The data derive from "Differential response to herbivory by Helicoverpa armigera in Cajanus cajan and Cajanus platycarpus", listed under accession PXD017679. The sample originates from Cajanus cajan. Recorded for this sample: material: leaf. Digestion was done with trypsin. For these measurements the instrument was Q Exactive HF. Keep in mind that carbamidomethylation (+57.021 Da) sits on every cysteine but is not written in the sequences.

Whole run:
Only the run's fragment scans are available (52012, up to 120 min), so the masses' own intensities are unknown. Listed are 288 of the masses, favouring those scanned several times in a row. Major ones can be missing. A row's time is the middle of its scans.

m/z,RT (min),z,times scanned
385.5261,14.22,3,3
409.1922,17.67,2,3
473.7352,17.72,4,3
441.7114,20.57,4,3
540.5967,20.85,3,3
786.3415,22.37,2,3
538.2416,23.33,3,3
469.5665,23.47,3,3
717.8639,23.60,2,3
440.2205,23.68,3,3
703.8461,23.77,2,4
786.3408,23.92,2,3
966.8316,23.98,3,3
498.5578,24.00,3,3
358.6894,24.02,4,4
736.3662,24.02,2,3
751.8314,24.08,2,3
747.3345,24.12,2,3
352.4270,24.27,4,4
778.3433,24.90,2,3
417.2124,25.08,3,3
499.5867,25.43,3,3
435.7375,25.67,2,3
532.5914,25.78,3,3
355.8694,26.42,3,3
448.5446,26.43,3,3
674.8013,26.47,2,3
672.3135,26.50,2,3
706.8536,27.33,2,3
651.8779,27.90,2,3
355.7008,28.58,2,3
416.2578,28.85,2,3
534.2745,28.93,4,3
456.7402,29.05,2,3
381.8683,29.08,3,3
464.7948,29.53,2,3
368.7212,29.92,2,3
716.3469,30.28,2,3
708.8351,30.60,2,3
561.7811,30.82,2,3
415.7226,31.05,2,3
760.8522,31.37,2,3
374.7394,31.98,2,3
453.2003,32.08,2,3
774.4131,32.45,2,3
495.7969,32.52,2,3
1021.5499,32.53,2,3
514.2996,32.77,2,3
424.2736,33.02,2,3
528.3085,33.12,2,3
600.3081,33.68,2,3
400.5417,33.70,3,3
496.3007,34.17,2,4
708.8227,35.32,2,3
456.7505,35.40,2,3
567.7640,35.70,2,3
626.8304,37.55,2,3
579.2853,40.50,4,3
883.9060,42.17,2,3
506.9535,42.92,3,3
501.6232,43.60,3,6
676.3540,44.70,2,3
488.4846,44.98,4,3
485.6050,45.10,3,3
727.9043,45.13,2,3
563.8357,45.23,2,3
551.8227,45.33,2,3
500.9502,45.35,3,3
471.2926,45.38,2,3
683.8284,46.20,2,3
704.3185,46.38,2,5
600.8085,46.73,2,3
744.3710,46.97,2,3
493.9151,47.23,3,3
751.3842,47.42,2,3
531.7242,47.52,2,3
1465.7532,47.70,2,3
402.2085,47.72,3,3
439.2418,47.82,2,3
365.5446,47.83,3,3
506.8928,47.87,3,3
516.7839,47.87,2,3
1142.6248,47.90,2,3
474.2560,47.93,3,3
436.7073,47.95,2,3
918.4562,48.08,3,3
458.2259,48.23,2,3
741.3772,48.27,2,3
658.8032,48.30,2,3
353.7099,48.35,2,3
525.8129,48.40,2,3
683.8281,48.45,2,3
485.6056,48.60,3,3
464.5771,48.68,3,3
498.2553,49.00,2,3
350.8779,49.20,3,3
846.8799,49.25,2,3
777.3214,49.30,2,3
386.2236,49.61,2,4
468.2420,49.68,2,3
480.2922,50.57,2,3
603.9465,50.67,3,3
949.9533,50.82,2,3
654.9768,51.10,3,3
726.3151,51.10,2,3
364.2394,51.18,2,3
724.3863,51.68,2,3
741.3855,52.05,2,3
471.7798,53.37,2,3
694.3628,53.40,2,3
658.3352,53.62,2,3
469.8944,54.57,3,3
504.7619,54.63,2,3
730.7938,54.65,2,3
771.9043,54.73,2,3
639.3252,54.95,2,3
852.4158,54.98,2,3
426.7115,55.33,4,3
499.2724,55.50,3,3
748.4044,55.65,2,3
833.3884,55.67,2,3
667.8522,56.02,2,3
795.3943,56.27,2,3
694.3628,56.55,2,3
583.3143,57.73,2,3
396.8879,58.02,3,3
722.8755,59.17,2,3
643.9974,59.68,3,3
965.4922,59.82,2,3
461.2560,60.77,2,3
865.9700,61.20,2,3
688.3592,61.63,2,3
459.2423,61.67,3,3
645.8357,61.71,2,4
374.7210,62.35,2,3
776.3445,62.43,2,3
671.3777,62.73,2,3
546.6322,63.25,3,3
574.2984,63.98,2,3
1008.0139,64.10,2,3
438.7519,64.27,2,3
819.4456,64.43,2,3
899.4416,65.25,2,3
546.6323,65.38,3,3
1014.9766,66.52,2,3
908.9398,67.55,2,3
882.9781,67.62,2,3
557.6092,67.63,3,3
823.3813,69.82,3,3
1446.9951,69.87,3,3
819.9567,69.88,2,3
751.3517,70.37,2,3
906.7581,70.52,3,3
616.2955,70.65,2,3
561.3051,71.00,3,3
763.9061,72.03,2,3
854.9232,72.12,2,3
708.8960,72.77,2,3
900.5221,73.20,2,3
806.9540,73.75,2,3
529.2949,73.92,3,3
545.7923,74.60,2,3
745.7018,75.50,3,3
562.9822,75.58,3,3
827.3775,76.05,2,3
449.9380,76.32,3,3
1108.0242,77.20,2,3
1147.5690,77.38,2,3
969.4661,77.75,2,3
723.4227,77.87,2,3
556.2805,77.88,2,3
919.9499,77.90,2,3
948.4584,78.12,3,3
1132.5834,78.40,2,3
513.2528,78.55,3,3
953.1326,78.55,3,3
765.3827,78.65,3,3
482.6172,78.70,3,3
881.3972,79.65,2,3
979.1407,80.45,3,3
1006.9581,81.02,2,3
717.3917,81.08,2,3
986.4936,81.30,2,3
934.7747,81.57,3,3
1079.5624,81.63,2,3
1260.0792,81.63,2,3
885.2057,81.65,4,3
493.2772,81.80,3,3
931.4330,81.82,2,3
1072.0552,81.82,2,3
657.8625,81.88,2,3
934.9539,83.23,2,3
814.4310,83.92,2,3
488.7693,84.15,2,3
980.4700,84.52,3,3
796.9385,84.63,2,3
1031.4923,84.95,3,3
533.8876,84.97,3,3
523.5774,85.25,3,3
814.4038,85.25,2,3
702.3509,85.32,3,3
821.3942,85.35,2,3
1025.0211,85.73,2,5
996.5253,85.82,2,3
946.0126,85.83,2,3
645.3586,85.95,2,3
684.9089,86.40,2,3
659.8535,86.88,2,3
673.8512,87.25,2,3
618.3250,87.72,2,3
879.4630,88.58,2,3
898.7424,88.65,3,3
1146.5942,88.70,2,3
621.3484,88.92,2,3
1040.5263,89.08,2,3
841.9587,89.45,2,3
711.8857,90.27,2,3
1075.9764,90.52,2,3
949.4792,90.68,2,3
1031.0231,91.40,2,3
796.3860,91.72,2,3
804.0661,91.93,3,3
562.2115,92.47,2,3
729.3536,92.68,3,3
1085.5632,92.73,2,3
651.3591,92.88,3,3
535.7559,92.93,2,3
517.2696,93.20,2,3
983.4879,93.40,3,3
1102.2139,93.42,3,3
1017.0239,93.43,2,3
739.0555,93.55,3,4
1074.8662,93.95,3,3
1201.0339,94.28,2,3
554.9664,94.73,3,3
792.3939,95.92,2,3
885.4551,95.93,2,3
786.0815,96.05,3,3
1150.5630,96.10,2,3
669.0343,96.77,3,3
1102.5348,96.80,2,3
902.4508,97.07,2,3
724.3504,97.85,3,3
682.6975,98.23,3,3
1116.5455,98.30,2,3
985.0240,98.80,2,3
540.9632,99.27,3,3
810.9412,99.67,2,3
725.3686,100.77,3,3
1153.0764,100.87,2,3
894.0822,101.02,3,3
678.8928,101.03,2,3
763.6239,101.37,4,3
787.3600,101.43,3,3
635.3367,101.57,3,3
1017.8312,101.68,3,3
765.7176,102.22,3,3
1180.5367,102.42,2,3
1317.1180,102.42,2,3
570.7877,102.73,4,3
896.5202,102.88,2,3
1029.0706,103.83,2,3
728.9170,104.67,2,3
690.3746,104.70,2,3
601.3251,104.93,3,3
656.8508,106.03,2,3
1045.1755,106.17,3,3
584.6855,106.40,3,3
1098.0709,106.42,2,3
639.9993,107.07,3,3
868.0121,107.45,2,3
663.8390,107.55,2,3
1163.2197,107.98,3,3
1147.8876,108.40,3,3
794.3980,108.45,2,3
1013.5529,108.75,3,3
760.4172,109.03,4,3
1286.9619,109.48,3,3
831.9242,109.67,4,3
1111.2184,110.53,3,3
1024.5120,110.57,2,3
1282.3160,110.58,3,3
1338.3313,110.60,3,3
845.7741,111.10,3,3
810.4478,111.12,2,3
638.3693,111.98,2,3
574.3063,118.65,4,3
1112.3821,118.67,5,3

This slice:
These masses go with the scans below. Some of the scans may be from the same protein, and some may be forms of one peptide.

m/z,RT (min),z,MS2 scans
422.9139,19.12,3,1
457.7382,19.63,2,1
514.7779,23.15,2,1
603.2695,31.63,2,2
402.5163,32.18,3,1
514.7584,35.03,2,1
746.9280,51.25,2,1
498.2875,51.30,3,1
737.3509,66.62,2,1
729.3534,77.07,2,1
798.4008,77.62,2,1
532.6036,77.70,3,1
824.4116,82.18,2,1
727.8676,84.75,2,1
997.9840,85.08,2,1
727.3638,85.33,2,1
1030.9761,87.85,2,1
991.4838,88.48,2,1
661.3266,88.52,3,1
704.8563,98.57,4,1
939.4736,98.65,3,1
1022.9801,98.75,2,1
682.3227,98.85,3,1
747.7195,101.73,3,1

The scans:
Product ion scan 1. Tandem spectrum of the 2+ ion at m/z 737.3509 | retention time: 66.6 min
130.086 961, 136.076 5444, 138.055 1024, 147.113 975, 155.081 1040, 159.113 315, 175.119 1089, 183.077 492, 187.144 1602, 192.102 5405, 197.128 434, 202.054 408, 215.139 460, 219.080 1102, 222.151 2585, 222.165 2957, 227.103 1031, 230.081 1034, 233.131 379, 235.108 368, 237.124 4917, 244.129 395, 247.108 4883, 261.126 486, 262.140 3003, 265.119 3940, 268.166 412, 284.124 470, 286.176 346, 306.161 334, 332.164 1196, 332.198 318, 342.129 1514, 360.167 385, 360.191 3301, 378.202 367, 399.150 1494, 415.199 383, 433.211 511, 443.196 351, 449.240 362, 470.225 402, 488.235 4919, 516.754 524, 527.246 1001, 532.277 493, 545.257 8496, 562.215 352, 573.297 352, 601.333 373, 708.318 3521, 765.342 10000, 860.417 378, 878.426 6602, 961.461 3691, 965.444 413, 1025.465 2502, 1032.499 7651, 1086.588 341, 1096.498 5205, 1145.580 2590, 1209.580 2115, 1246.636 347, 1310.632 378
Peptide: YTIAM[Oxidation]LGYGPEDK
Estimated probability: 99%
Labelled peaks:
y1-NH3 130.086
immonium Y 136.076
y1 147.113
int. GP 155.081
int. TI-CO 187.144
int. TI-H2O 197.128
int. TI 215.139
int. AM[Oxidation] 219.080
int. PE 227.103
int. M[Oxidation]L-CO 233.131
a2 237.124
y2-H2O 244.129
b2-H2O 247.108
int. M[Oxidation]L 261.126
y2 262.140
b2 265.119
int. TIA-H2O 268.166
int. GPE 284.124
int. TIA 286.176
int. IAM[Oxidation] 332.164
int. PED 342.129
b3-H2O 360.191
b3 378.202
int. GPED 399.150
int. TIAM[Oxidation] 433.211
b4 449.240
y4-H2O 470.225
y4 488.235
y5-H2O 527.246
b5-CH4SO 532.277
y5 545.257
y6 708.318
y7 765.342
y8-H2O 860.417
y8 878.426
y9-CH4SO 961.461
y9 1025.465
y10-CH4SO 1032.499
y10 1096.498
y11-CH4SO 1145.580
y11 1209.580
y12-CH4SO 1246.636
y12 1310.632

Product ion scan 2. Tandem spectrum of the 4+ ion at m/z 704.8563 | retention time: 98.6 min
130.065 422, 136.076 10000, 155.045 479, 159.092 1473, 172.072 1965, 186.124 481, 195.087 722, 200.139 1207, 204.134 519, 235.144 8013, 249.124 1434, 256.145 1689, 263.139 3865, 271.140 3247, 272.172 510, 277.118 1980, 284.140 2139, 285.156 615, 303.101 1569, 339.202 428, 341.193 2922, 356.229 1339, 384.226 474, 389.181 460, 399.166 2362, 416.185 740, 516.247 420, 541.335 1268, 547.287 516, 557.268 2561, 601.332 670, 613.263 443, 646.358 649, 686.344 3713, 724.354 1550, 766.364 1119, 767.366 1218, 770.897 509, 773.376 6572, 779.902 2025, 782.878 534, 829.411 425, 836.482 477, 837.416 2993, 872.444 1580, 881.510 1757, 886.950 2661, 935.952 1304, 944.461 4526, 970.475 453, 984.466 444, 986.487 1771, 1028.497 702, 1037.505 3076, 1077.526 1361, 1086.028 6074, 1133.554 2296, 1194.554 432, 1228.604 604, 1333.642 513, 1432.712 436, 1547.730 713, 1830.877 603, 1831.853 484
Peptide: VYVGNLPWDVDNTRLEQIFSEHGK
Estimated probability: 90%
Labelled peaks:
immonium Y 136.076
immonium W 159.092
int. GN 172.072
y2-H2O 186.124
int. HG 195.087
y2 204.134
a2 235.144
int. PW-CO 256.145
b2 263.139
int. VGN 271.140
int. PW 284.140
int. GNL 285.156
y3 341.193
int. VGNL 384.226
int. PWD 399.166
b5-NH3 516.247
y5 557.268
int. PWDVD 613.263
b6 646.358
y18(3+) 724.354
y13-H2O(2+) 770.897
y13(2+) 779.902
y14(2+) 837.416
y15(2+) 886.950
y16-NH3(2+) 935.952
y16(2+) 944.461
y17-H2O(2+) 1028.497
y17(2+) 1037.505
y18-NH3(2+) 1077.526
y18(2+) 1086.028
Looks chimeric with: FEFNVSPWMPR [z=2] - y2 272.172, b2 277.118, y5 686.344, y6 773.376, y7 872.444, y8 986.487, y9 1133.554

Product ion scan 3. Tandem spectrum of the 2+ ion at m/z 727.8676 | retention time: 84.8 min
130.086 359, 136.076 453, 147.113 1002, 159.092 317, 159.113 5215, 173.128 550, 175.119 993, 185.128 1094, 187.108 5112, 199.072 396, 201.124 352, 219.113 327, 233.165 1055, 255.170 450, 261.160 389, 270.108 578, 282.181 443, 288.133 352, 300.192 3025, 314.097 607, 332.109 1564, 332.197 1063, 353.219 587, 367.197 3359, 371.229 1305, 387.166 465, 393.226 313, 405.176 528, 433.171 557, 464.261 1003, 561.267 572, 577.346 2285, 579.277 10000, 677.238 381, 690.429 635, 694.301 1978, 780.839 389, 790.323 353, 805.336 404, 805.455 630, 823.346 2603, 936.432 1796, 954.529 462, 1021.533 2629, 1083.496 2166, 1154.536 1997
Peptide: SVIAFIEDPDGYK as its M+1 isotope
Estimated probability: 99%
Labelled peaks:
y1-NH3 130.086
immonium Y 136.076
y1 147.113
a2 159.113
int. IA 185.128
b2 187.108
int. AF 219.113
int. FI-CO 233.165
int. FI 261.160
int. PDG 270.108
b3-H2O 282.181
b3 300.192
int. IAF 332.197
b4-H2O 353.219
y3 367.197
b4 371.229
int. PDGY 433.171
y5-H2O 561.267
y5 579.277
y6 694.301
y7-H2O 805.336
y7 823.346
y8 936.432
y9 1083.496
y10 1154.536

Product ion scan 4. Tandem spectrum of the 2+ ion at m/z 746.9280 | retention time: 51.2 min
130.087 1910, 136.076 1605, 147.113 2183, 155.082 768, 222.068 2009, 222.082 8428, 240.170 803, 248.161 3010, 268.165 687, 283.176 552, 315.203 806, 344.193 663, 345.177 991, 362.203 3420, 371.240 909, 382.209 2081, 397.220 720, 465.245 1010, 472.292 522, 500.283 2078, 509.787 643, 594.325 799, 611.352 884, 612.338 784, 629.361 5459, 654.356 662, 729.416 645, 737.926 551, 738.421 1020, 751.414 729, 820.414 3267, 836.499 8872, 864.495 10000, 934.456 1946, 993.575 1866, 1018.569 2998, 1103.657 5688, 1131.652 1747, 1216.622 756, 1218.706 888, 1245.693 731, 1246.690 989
Peptide: ITREPGPLPGINTK
Estimated probability: 99%
Labelled peaks:
y1-NH3 130.087
y1 147.113
int. PG 155.082
y2 248.161
int. GPL 268.165
y3-H2O 344.193
y3-NH3 345.177
y3 362.203
b3 371.240
int. PGIN 382.209
a4 472.292
b4 500.283
b10(2+) 509.787
y6-H2O 611.352
y6-NH3 612.338
y6 629.361
b6 654.356
p-H2O(2+) 737.926
p-NH3(2+) 738.421
b7 751.414
a8 836.499
b8 864.495
y10 993.575
b10 1018.569
a11 1103.657
b11 1131.652
b12 1245.693
b12 iso1 1246.690

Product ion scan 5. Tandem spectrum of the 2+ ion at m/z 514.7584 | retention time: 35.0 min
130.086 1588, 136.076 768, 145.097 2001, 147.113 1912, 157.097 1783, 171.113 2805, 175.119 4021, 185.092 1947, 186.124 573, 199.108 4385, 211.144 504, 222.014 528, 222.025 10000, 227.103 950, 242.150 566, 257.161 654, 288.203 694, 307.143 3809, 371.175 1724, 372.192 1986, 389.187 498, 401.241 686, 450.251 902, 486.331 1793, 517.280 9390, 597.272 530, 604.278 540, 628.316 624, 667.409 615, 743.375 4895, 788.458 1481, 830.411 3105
Peptide: TPSPEPLCK
Estimated probability: 90%
Labelled peaks:
y1-NH3 130.086
y1 147.113
int. PS-CO 157.097
a2 171.113
int. PS 185.092
b2 199.108
int. PL 211.144
int. PE 227.103
y2 307.143
int. PLC 371.175
y6(2+) 372.192
y4 517.280
int. PEPLC 597.272
y5-H2O 628.316
y6 743.375
y7 830.411

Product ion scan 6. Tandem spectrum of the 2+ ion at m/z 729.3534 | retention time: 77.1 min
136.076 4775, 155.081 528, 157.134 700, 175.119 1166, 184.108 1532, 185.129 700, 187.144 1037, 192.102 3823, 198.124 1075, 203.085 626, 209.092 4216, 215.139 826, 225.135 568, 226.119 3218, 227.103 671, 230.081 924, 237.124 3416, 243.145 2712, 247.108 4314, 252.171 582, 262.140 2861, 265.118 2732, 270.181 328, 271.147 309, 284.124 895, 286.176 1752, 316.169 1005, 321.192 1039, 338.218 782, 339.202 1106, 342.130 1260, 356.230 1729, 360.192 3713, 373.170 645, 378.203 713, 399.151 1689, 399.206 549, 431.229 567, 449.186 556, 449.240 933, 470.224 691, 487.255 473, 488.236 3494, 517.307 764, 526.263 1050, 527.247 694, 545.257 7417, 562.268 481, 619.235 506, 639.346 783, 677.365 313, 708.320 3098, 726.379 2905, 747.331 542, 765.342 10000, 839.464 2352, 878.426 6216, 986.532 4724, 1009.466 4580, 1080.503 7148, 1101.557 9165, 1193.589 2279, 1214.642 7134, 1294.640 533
Relative to scan 1, this peptide measures about 16.00 Da lighter. The peaks in common include scan 1's b3, b4, y2, y4, y5, y6, y7 and y8. Shifted by that mass: that scan's y9 to 1009.466, y10 to 1080.503, y11 to 1193.589, y12 to 1294.640.
Peptide: YTIAMLGYGPEDK
Estimated probability: 99%
Labelled peaks:
immonium Y 136.076
int. GP 155.081
int. IA-CO 157.134
int. IA 185.129
int. TI-CO 187.144
int. AM 203.085
int. PE-H2O 209.092
int. TI 215.139
int. PE 227.103
a2 237.124
b2-H2O 247.108
y2 262.140
b2 265.118
int. GPE 284.124
int. TIA 286.176
int. IAM 316.169
int. PED 342.130
b3-H2O 360.192
y3-H2O 373.170
b3 378.203
int. GPED 399.151
b4-H2O 431.229
b4 449.240
y4-H2O 470.224
y4 488.236
y5-H2O 527.247
y5 545.257
b5-H2O 562.268
y6 708.320
y7-H2O 747.331
y7 765.342
y8 878.426
y9 1009.466
y10 1080.503
y11 1193.589
y12 1294.640
Looks chimeric with: NKIDFLSLSYTR [z=2] - y1 175.119, b2 243.145, b3 356.230, y4 526.263, y5 639.346, y6 726.379, y7 839.464, y8 986.532, y9 1101.557, y10 1214.642

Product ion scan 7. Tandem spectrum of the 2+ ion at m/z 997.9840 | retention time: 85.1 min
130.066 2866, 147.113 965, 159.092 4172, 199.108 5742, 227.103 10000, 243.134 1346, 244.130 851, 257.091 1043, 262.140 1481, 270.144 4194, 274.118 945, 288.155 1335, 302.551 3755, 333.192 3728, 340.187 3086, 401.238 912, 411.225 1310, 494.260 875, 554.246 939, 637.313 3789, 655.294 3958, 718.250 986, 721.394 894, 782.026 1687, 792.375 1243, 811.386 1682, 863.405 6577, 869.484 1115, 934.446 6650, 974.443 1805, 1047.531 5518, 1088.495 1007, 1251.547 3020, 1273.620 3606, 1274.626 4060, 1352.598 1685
Peptide: STVLELTYNYGVTEYDK
Estimated probability: 99%
Labelled peaks:
y1 147.113
y2-H2O 244.130
y2 262.140
b3-H2O 270.144
b3 288.155
b4 401.238
y4 554.246
y5 655.294
y7 811.386
y8 974.443
y9 1088.495
y10 1251.547
y11 1352.598

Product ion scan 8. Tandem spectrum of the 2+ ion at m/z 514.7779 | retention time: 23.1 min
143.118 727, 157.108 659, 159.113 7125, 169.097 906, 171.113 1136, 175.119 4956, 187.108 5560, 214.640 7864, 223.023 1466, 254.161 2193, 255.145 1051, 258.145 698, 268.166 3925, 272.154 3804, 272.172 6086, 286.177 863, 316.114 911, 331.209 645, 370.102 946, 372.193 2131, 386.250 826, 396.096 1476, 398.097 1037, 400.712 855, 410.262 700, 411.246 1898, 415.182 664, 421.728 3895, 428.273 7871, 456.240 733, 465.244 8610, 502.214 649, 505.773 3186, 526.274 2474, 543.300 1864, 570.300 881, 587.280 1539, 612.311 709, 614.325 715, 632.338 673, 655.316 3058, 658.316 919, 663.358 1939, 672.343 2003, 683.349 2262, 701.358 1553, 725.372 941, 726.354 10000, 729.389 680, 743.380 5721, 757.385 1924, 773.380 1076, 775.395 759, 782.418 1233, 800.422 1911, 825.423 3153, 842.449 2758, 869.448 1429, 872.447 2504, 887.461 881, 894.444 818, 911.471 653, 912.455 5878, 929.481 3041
Peptide: VSVAEDRPR
Estimated probability: 99%
Labelled peaks:
int. VA-CO 143.118
y1-H2O 157.108
a2 159.113
b2-H2O 169.097
int. VA 171.113
y1 175.119
b2 187.108
y2-H2O 254.161
y2-NH3 255.145
int. SVA 258.145
b3-H2O 268.166
y4(2+) 272.154
y2 272.172
b3 286.177
int. AED 316.114
y6(2+) 372.193
y3-H2O 410.262
y3-NH3 411.246
int. VAED 415.182
y7(2+) 421.728
y3 428.273
y8-H2O(2+) 456.240
y8(2+) 465.244
p-H2O(2+) 505.773
y4-NH3 526.274
y4 543.300
y5-NH3 655.316
y5 672.343
y6-H2O 725.372
y6-NH3 726.354
a7 729.389
y6 743.380
b7 757.385
y7-NH3 825.423
y7 842.449
y8-H2O 911.471
y8-NH3 912.455
y8 929.481

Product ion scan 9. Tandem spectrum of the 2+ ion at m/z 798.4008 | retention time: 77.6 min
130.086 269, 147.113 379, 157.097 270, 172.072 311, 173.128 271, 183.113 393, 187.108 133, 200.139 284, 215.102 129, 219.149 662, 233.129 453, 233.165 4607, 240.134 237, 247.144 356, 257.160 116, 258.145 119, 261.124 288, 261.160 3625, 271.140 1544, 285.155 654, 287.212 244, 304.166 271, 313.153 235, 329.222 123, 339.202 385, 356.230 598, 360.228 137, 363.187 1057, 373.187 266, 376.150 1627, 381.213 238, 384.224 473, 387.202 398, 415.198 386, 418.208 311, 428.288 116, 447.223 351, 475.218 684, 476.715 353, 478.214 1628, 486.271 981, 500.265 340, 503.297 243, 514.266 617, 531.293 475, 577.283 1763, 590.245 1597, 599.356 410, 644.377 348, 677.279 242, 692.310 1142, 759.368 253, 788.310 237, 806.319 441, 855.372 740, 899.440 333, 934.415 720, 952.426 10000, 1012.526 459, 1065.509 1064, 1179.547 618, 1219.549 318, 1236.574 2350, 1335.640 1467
Peptide: IFVGNLPYDVDSEK
Estimated probability: 99%
Labelled peaks:
y1-NH3 130.086
y1 147.113
int. VG 157.097
int. GN 172.072
int. DV-CO 187.108
int. DV 215.102
int. FV-CO 219.149
int. PY-CO 233.129
a2 233.165
int. FV 247.144
y2-H2O 258.145
int. PY 261.124
b2 261.160
int. VGN 271.140
int. GNL 285.155
int. FVG 304.166
b3 360.228
y3 363.187
int. PYD 376.150
int. VGNL 384.224
int. FVGN 418.208
int. PYDV 475.218
y8(2+) 476.715
y4 478.214
a5 503.297
b5-NH3 514.266
b5 531.293
y5 577.283
int. PYDVD 590.245
b6 644.377
int. PYDVDS 677.279
y6 692.310
y7 855.372
y8-H2O 934.415
y8 952.426
y9 1065.509
y10 1179.547
y11-NH3 1219.549
y11 1236.574
y12 1335.640

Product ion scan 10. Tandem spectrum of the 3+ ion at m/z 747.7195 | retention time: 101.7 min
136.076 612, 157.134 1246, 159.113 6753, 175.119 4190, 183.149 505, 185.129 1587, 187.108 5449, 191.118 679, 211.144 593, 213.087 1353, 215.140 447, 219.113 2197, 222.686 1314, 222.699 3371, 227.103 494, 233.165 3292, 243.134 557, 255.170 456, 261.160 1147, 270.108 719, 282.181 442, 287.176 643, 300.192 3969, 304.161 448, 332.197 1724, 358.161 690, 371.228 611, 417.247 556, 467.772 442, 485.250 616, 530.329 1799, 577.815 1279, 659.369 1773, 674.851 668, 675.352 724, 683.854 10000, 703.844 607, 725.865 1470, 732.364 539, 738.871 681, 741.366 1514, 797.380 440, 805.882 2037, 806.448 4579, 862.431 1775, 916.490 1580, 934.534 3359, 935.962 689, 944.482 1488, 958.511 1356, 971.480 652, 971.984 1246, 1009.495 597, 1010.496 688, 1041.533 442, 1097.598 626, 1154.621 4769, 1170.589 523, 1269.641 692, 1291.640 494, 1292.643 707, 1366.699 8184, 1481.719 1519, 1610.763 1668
Peptide: SVIAFIEDPDGYKFELIER
Estimated probability: 99%
Labelled peaks:
immonium Y 136.076
int. IA-CO 157.134
a2 159.113
y1 175.119
int. IA 185.129
b2 187.108
int. AF-CO 191.118
int. DP 213.087
int. IE-CO 215.140
int. AF 219.113
int. FI-CO 233.165
int. IE 243.134
int. FI 261.160
int. PDG 270.108
b3-H2O 282.181
b3 300.192
y2 304.161
int. IAF 332.197
int. IED 358.161
b4 371.228
y3 417.247
y7(2+) 467.772
y4 530.329
y9(2+) 577.815
y5 659.369
y11-H2O(2+) 674.851
y11-H2O(2+) iso1 675.352
y11(2+) 683.854
y12-H2O(2+) 732.364
y12(2+) 741.366
y13-NH3(2+) 797.380
y13(2+) 805.882
y6 806.448
y14(2+) 862.431
y7 934.534
y15(2+) 935.962
y16(2+) 971.480
y16(2+) iso1 971.984
y8 1097.598
y9 1154.621
y10 1269.641
y11 1366.699
y12 1481.719
y13 1610.763

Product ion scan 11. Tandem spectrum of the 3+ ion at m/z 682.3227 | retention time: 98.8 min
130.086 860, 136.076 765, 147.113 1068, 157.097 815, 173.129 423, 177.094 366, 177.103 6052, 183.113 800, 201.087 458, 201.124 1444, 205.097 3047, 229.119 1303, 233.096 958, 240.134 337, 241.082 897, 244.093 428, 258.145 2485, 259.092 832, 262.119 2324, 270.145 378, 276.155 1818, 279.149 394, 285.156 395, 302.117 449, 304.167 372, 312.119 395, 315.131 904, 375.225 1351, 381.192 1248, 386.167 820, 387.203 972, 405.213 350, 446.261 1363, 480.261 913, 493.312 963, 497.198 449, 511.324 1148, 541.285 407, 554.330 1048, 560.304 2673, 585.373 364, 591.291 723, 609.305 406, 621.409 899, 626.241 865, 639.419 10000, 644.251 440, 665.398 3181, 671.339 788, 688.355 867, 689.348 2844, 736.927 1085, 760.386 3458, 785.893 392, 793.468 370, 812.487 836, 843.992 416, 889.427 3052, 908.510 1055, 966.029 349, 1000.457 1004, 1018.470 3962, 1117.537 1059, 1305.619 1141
Peptide: GFGFVTMSTVEEAENAVEK
Estimated probability: 99%
Labelled peaks:
y1-NH3 130.086
y1 147.113
int. VT-CO 173.129
a2 177.103
int. VT-H2O 183.113
int. EA 201.087
int. VT 201.124
b2 205.097
int. VE 229.119
int. TM 233.096
int. EE-H2O 241.082
int. EN 244.093
y2-H2O 258.145
int. EE 259.092
b3 262.119
y2 276.155
int. NAV 285.156
int. GFV 304.167
int. AEN 315.131
y3 375.225
int. AENA 386.167
int. GFVT 405.213
y4 446.261
y5 560.304
b6-H2O 591.291
b6 609.305
y6-H2O 671.339
y6 689.348
y7 760.386
y8 889.427
y9-H2O 1000.457
y9 1018.470
y10 1117.537
y12 1305.619

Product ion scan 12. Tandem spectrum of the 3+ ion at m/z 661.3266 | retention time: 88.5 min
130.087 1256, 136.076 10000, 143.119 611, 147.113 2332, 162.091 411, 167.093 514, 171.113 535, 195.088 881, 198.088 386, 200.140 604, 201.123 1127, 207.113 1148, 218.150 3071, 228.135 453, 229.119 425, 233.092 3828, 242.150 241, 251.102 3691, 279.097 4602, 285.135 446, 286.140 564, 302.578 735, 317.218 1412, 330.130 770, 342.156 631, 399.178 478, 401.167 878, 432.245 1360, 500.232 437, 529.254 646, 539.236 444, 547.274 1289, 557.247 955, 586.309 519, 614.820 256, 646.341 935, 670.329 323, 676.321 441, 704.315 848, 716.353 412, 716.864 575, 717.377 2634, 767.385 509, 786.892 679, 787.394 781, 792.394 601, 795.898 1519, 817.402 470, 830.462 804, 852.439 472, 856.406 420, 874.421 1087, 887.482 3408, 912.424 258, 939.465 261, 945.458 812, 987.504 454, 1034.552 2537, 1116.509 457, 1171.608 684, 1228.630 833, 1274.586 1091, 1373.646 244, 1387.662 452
Peptide: YDIGTGFGHFGIAVDDVAK
Estimated probability: 99%
Labelled peaks:
y1-NH3 130.087
immonium Y 136.076
int. IG-CO 143.119
y1 147.113
int. GH-CO 167.093
int. IG 171.113
int. GH 195.088
y2-H2O 200.140
y2-NH3 201.123
y2 218.150
int. DI 229.119
int. GIA 242.150
a2 251.102
b2 279.097
int. HF 285.135
int. DIG 286.140
y3 317.218
int. VDD 330.130
int. FGH 342.156
int. GFGH 399.178
int. AVDD 401.167
y4 432.245
y5 547.274
y11(2+) 586.309
y12(2+) 614.820
y6 646.341
y14(2+) 716.864
y7 717.377
y15(2+) 767.385
y16-H2O(2+) 786.892
y16-H2O(2+) iso1 787.394
y16(2+) 795.898
y8 830.462
y17(2+) 852.439
y9 887.482
y10 1034.552
y11 1171.608
y12 1228.630

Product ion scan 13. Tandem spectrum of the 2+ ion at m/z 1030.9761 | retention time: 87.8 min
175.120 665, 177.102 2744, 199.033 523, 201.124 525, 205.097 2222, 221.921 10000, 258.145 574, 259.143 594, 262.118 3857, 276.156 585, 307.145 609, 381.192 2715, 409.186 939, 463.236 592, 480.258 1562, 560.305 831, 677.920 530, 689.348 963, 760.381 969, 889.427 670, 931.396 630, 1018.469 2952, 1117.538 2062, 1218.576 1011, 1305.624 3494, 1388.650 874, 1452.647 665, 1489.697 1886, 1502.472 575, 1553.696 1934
Relative to scan 11, this peptide measures about 15.99 Da heavier. The peaks in common include that scan's y2, y5, y6, y7, y8, y9, y10 and y12.
Peptide: GFGFVTM[Oxidation]STVEEAENAVEK
Estimated probability: 99%
Labelled peaks:
a2 177.102
int. VT 201.124
b2 205.097
y2-H2O 258.145
b3 262.118
y2 276.156
a4 381.192
b4 409.186
y5 560.305
y6 689.348
y7 760.381
y8 889.427
y9 1018.469
y10 1117.538
y11 1218.576
y12 1305.624
y13-CH4SO 1388.650
y13 1452.647
y14-CH4SO 1489.697
y14 1553.696

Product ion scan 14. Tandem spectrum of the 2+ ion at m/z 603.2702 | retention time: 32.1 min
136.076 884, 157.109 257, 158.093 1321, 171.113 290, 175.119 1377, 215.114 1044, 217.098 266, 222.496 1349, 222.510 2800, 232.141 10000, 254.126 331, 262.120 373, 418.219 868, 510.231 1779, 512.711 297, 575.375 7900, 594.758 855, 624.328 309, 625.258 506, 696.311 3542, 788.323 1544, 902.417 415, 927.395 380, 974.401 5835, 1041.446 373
Peptide: FNRYDYDGR
Estimated probability: 99%
Labelled peaks:
immonium Y 136.076
y1-H2O 157.109
y1-NH3 158.093
y1 175.119
y2-NH3 215.114
y2 232.141
b2 262.120
b3 418.219
y4 510.231
p-NH3(2+) 594.758
y5 625.258
b5 696.311
y6 788.323
y7-NH3 927.395
b7 974.401
y8-NH3 1041.446

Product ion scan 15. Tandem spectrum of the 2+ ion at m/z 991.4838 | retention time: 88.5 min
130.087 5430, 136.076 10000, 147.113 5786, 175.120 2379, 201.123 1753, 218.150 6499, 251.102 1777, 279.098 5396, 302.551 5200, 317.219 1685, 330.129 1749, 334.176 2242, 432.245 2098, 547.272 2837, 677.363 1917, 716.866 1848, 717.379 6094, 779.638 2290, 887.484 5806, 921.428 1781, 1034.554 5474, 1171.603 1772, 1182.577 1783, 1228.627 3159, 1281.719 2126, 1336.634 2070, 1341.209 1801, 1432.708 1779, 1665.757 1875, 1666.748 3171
The same neutral mass as scan 12, at another charge and at about the same time. Shared peaks include scan 12's y4, y5, y7, y9, y10, y11, y12 and y14(2+).
Peptide: YDIGTGFGHFGIAVDDVAK
Estimated probability: 99%
Labelled peaks:
y1-NH3 130.087
immonium Y 136.076
y1 147.113
y2-NH3 201.123
y2 218.150
a2 251.102
b2 279.098
y3 317.219
int. VDD 330.129
y4 432.245
y5 547.272
y14(2+) 716.866
y7 717.379
y9 887.484
y10 1034.554
y11 1171.603
y12 1228.627
b13 1336.634
b16 1665.757
b16 iso1 1666.748

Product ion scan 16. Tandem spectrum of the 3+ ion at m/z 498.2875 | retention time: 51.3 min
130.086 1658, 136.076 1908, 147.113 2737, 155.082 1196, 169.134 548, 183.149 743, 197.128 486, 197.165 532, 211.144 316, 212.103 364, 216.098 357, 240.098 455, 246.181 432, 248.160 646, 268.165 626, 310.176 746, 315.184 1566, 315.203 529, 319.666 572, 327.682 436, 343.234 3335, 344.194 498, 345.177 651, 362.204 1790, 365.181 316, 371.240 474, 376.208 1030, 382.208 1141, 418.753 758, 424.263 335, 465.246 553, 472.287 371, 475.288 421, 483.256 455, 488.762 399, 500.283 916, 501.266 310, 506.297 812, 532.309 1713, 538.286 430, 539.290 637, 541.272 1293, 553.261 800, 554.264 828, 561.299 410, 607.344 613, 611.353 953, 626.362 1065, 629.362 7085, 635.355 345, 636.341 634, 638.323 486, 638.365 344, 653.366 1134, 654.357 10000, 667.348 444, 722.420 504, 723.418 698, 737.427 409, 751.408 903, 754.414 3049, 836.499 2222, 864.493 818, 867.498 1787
Same neutral mass as scan 4, at another charge and at about the same time. Shared peaks include that scan's b4, b6, b7, b8, y1, y2, y3 and y6.
Peptide: ITREPGPLPGINTK
Estimated probability: 99%
Labelled peaks:
y1-NH3 130.086
y1 147.113
int. PG 155.082
int. PL-CO 183.149
b2-H2O 197.128
int. PL 211.144
int. NT 216.098
y2 248.160
int. GPL 268.165
y6(2+) 315.184
b6(2+) 327.682
y3-H2O 344.194
y3-NH3 345.177
y3 362.204
b3 371.240
b7(2+) 376.208
int. PGIN 382.208
a4 472.287
y4 475.288
b4-NH3 483.256
b4 500.283
y5 532.309
y6-H2O 611.353
a6 626.362
y6 629.362
b6-H2O 636.341
b6 654.357
a7 723.418
b7 751.408
a8 836.499
b8 864.493
Looks chimeric with: KLFTYPVK [z=2] - y2 246.181, y3 343.234, y4 506.297, y5 607.344, b5 653.366, y6 754.414, y7 867.498

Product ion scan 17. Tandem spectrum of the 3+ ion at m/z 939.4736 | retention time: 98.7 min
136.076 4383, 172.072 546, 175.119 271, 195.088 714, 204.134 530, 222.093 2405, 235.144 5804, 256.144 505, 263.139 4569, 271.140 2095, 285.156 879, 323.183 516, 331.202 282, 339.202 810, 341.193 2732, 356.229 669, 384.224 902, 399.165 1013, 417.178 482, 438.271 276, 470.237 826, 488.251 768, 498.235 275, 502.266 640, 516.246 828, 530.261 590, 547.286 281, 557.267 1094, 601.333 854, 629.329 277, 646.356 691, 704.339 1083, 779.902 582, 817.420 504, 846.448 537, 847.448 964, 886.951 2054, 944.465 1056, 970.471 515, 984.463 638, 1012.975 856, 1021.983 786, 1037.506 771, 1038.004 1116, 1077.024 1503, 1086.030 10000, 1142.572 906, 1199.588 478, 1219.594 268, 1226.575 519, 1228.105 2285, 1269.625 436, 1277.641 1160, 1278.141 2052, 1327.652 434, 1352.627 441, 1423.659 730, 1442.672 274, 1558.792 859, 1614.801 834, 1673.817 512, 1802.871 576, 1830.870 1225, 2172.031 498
Same neutral mass as scan 2, at another charge and at about the same time. Recurring here: scan 2's y2, y3, y5, y13(2+), y15(2+), y16(2+), y17(2+) and y18(2+).
Peptide: VYVGNLPWDVDNTRLEQIFSEHGK
Estimated probability: 99%
Labelled peaks:
immonium Y 136.076
int. GN 172.072
int. HG 195.088
y2 204.134
a2 235.144
b2 263.139
int. VGN 271.140
int. GNL 285.156
y3-H2O 323.183
y3 341.193
int. VGNL 384.224
int. PWD 399.165
y4 470.237
int. PWDV 498.235
b5-NH3 516.246
y5 557.267
b6-NH3 629.329
b6 646.356
y6 704.339
y13(2+) 779.902
y7 817.420
y15(2+) 886.951
y16(2+) 944.465
y17(2+) 1037.506
y17(2+) iso1 1038.004
y18-H2O(2+) 1077.024
y18(2+) 1086.030
y19(2+) 1142.572
y20(2+) 1199.588
y21-NH3(2+) 1219.594
y21(2+) 1228.105
y22(2+) 1277.641
y22(2+) iso1 1278.141
y13 1558.792
y14 1673.817

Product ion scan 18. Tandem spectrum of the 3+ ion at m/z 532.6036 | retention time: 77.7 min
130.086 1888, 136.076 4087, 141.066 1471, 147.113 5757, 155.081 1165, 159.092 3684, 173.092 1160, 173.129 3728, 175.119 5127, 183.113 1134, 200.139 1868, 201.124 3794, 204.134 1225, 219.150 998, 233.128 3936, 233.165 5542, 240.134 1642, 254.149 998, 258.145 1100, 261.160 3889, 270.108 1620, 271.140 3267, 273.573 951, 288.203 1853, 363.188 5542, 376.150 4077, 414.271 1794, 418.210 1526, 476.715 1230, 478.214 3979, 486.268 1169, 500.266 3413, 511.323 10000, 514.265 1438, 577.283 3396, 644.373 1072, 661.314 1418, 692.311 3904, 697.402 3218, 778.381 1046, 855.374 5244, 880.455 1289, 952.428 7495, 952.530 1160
The same neutral mass as scan 9, at another charge and at about the same time. Recurring here: scan 9's y1, y3, y4, y5, y6, y7, y8 and y8(2+).
Peptide: IFVGNLPYDVDSEK
Estimated probability: 99%
Labelled peaks:
y1-NH3 130.086
immonium Y 136.076
y1 147.113
y3-H2O(2+) 173.092
a2 233.165
y2-H2O 258.145
b2 261.160
int. VGN 271.140
y3 363.188
int. PYD 376.150
int. FVGN 418.210
y8(2+) 476.715
y4 478.214
b5-NH3 514.265
y5 577.283
b6 644.373
y6 692.311
y7 855.374
y8 952.428

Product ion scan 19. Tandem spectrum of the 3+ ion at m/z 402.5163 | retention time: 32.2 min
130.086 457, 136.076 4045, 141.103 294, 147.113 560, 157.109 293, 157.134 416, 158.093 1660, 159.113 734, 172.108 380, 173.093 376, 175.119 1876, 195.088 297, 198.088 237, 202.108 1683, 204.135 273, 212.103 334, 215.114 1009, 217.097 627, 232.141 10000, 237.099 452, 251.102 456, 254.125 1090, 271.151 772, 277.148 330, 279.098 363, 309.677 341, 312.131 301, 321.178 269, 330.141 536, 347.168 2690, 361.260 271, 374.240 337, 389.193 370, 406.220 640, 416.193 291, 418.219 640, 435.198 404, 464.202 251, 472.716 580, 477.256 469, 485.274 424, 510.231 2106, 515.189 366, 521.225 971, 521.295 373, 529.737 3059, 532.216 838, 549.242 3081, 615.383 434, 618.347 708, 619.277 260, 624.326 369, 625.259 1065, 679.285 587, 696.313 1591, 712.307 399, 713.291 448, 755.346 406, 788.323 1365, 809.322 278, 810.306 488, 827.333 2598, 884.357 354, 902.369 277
The same neutral mass as scan 14, in a different charge state and at about the same time. Recurring here: scan 14's b3, b5, y1, y2, y4, y5 and y6.
Peptide: FNRYDYDGR
Estimated probability: 99%
Labelled peaks:
immonium Y 136.076
y1-H2O 157.109
y1-NH3 158.093
y1 175.119
y2-NH3 215.114
y2 232.141
int. YD-CO 251.102
int. NR 271.151
int. YD 279.098
y3-NH3 330.141
y3 347.168
b3 418.219
int. RYD 435.198
y7-NH3(2+) 464.202
y7(2+) 472.716
y4 510.231
y8-NH3(2+) 521.225
y8(2+) 529.737
int. NRYD 549.242
y5 625.259
b5-NH3 679.285
b5 696.313
y6 788.323

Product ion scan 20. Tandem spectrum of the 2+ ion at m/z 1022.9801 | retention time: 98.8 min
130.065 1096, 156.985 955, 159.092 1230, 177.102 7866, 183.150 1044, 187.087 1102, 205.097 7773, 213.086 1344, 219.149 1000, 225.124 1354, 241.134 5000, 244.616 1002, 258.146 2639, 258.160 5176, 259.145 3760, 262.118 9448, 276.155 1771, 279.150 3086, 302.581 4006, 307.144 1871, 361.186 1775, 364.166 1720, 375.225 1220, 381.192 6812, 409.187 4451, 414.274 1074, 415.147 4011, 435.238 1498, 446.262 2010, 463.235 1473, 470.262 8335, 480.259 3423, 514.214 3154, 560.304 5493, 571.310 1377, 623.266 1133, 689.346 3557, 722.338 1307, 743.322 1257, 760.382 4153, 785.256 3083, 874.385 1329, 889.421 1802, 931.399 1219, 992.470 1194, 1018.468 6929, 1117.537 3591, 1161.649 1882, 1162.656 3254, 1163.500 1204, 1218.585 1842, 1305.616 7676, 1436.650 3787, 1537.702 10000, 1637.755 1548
The same neutral mass as scan 11, at another charge and at about the same time. The peaks in common include scan 11's y4, y5, y6, y7, y8, y9, y10 and y12.
Peptide: GFGFVTMSTVEEAENAVEK
Estimated probability: 99%
Labelled peaks:
a2 177.102
b2-H2O 187.087
b2 205.097
y2-H2O 258.146
b3 262.118
y2 276.155
y3 375.225
a4 381.192
b4 409.187
y4 446.262
y5 560.304
y6 689.346
b7-H2O 722.338
y7 760.382
y8 889.421
y9 1018.468
y10 1117.537
y11 1218.585
y12 1305.616
y13 1436.650
y14 1537.702

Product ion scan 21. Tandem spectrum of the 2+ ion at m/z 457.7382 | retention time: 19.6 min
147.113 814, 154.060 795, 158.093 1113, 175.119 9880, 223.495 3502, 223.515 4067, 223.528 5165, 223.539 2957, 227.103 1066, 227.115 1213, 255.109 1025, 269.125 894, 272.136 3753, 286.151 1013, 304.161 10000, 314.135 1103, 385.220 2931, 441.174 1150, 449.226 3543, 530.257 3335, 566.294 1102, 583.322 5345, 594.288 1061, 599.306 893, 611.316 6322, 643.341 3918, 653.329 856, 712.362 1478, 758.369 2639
Peptide: RDIPEER
Estimated probability: 99%
Labelled peaks:
y1-NH3 158.093
y1 175.119
int. PE 227.103
b2-NH3 255.109
b2 272.136
y2-H2O 286.151
y2 304.161
b3 385.220
p-NH3(2+) 449.226
y4 530.257
a5 583.322
b5-NH3 594.288
b5 611.316
y5 643.341
y6 758.369

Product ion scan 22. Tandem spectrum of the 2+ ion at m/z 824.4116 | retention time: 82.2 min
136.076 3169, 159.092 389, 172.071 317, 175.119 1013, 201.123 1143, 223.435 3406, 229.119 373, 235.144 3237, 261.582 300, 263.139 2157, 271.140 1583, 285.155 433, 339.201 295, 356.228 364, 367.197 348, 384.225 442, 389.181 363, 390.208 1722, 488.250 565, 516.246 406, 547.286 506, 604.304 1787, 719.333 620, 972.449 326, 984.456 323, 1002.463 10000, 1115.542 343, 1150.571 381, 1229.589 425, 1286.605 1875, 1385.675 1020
Peptide: VYVGNLPWDVDNTR
Estimated probability: 99%
Labelled peaks:
immonium Y 136.076
immonium W 159.092
int. GN 172.071
y1 175.119
a2 235.144
b2 263.139
int. VGN 271.140
int. GNL 285.155
int. VGNL 384.225
y3 390.208
b5-NH3 516.246
y5 604.304
y6 719.333
y8-H2O 984.456
y8 1002.463
y9 1115.542
y10 1229.589
y11 1286.605
y12 1385.675

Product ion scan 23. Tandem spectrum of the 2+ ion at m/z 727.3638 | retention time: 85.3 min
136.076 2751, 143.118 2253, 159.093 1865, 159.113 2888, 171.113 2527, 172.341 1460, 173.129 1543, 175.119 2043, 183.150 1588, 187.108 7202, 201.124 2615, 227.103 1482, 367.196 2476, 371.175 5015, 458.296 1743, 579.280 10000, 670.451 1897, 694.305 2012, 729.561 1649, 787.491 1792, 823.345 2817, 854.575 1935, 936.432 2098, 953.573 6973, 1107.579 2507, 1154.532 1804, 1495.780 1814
Against scan 10, this peptide measures about 787.42 Da lighter. Recurring here: scan 10's b2. Moved by the same mass: that scan's y9 to 367.196 (y3 here), y11 to 579.280 (y5 here), y12 to 694.305 (y6 here), y13 to 823.345 (y7 here).
Peptide: SVIAFIEDPDGYK
Estimated probability: 99%
Labelled peaks:
immonium Y 136.076
a2 159.113
b2 187.108
y3 367.196
y5 579.280
y6 694.305
y7 823.345
y8 936.432
y10 1154.532

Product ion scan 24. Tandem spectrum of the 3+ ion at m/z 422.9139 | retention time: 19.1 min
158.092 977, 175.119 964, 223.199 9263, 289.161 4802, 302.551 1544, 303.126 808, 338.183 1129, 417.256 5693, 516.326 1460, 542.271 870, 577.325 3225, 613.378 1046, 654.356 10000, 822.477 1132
Peptide: ITREPGPVKGGR
Estimated probability: 99%
Labelled peaks:
y1-NH3 158.092
y1 175.119
y3 289.161
y4 417.256
y5 516.326
y11(2+) 577.325
y6 613.378
b6 654.356

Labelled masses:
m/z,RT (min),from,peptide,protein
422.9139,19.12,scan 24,ITREPGPVKGGR,Lactoylglutathione lyase (A0A151T3M1)
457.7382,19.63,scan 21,RDIPEER,Lactoylglutathione lyase (A0A151T3M1)
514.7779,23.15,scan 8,VSVAEDRPR,RRM domain-containing protein (A0A151RVR3)
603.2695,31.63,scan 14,FNRYDYDGR,RRM domain-containing protein (A0A151RVR3)
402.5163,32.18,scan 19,FNRYDYDGR,RRM domain-containing protein (A0A151RVR3)
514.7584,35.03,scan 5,TPSPEPLCK,a variant or close relative of Lactoylglutathione lyase (A0A151T3M1)
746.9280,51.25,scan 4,ITREPGPLPGINTK,Lactoylglutathione lyase (A0A151T3M1)
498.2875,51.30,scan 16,ITREPGPLPGINTK,Lactoylglutathione lyase (A0A151T3M1)
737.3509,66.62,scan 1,YTIAM[Oxidation]LGYGPEDK,Lactoylglutathione lyase (A0A151T3M1)
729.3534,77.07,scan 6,YTIAMLGYGPEDK,Lactoylglutathione lyase (A0A151T3M1)
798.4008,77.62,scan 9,IFVGNLPYDVDSEK,RRM domain-containing protein (A0A151RVR3)
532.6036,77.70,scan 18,IFVGNLPYDVDSEK,RRM domain-containing protein (A0A151RVR3)
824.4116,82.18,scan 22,VYVGNLPWDVDNTR,RRM domain-containing protein (A0A151RVR3)
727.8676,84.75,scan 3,SVIAFIEDPDGYK as its M+1 isotope,Lactoylglutathione lyase (A0A151T3M1)
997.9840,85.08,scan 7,STVLELTYNYGVTEYDK,Lactoylglutathione lyase (A0A151T3M1)
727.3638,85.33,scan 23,SVIAFIEDPDGYK,Lactoylglutathione lyase (A0A151T3M1)
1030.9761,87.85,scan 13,GFGFVTM[Oxidation]STVEEAENAVEK,RRM domain-containing protein (A0A151RVR3)
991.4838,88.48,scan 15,YDIGTGFGHFGIAVDDVAK,Lactoylglutathione lyase (A0A151T3M1)
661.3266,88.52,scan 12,YDIGTGFGHFGIAVDDVAK,Lactoylglutathione lyase (A0A151T3M1)
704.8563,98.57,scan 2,VYVGNLPWDVDNTRLEQIFSEHGK,RRM domain-containing protein (A0A151RVR3)
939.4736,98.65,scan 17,VYVGNLPWDVDNTRLEQIFSEHGK,RRM domain-containing protein (A0A151RVR3)
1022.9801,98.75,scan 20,GFGFVTMSTVEEAENAVEK,RRM domain-containing protein (A0A151RVR3)
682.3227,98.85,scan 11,GFGFVTMSTVEEAENAVEK,RRM domain-containing protein (A0A151RVR3)
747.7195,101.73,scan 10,SVIAFIEDPDGYKFELIER,Lactoylglutathione lyase (A0A151T3M1)

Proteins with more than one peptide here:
- Scans 1, 3, 4, 5, 6, 7, 10, 12, 15, 16, 21, 23 and 24: 9 peptides of Lactoylglutathione lyase (KK1_016150, A0A151T3M1) or of its close relatives.
- Scans 2, 8, 9, 11, 13, 14, 17, 18, 19, 20 and 22: 6 peptides of RRM domain-containing protein (KK1_031795, A0A151RVR3). These scans cover residues 112-125, 152-179, 206-229 and 277-285 of its 289 residues.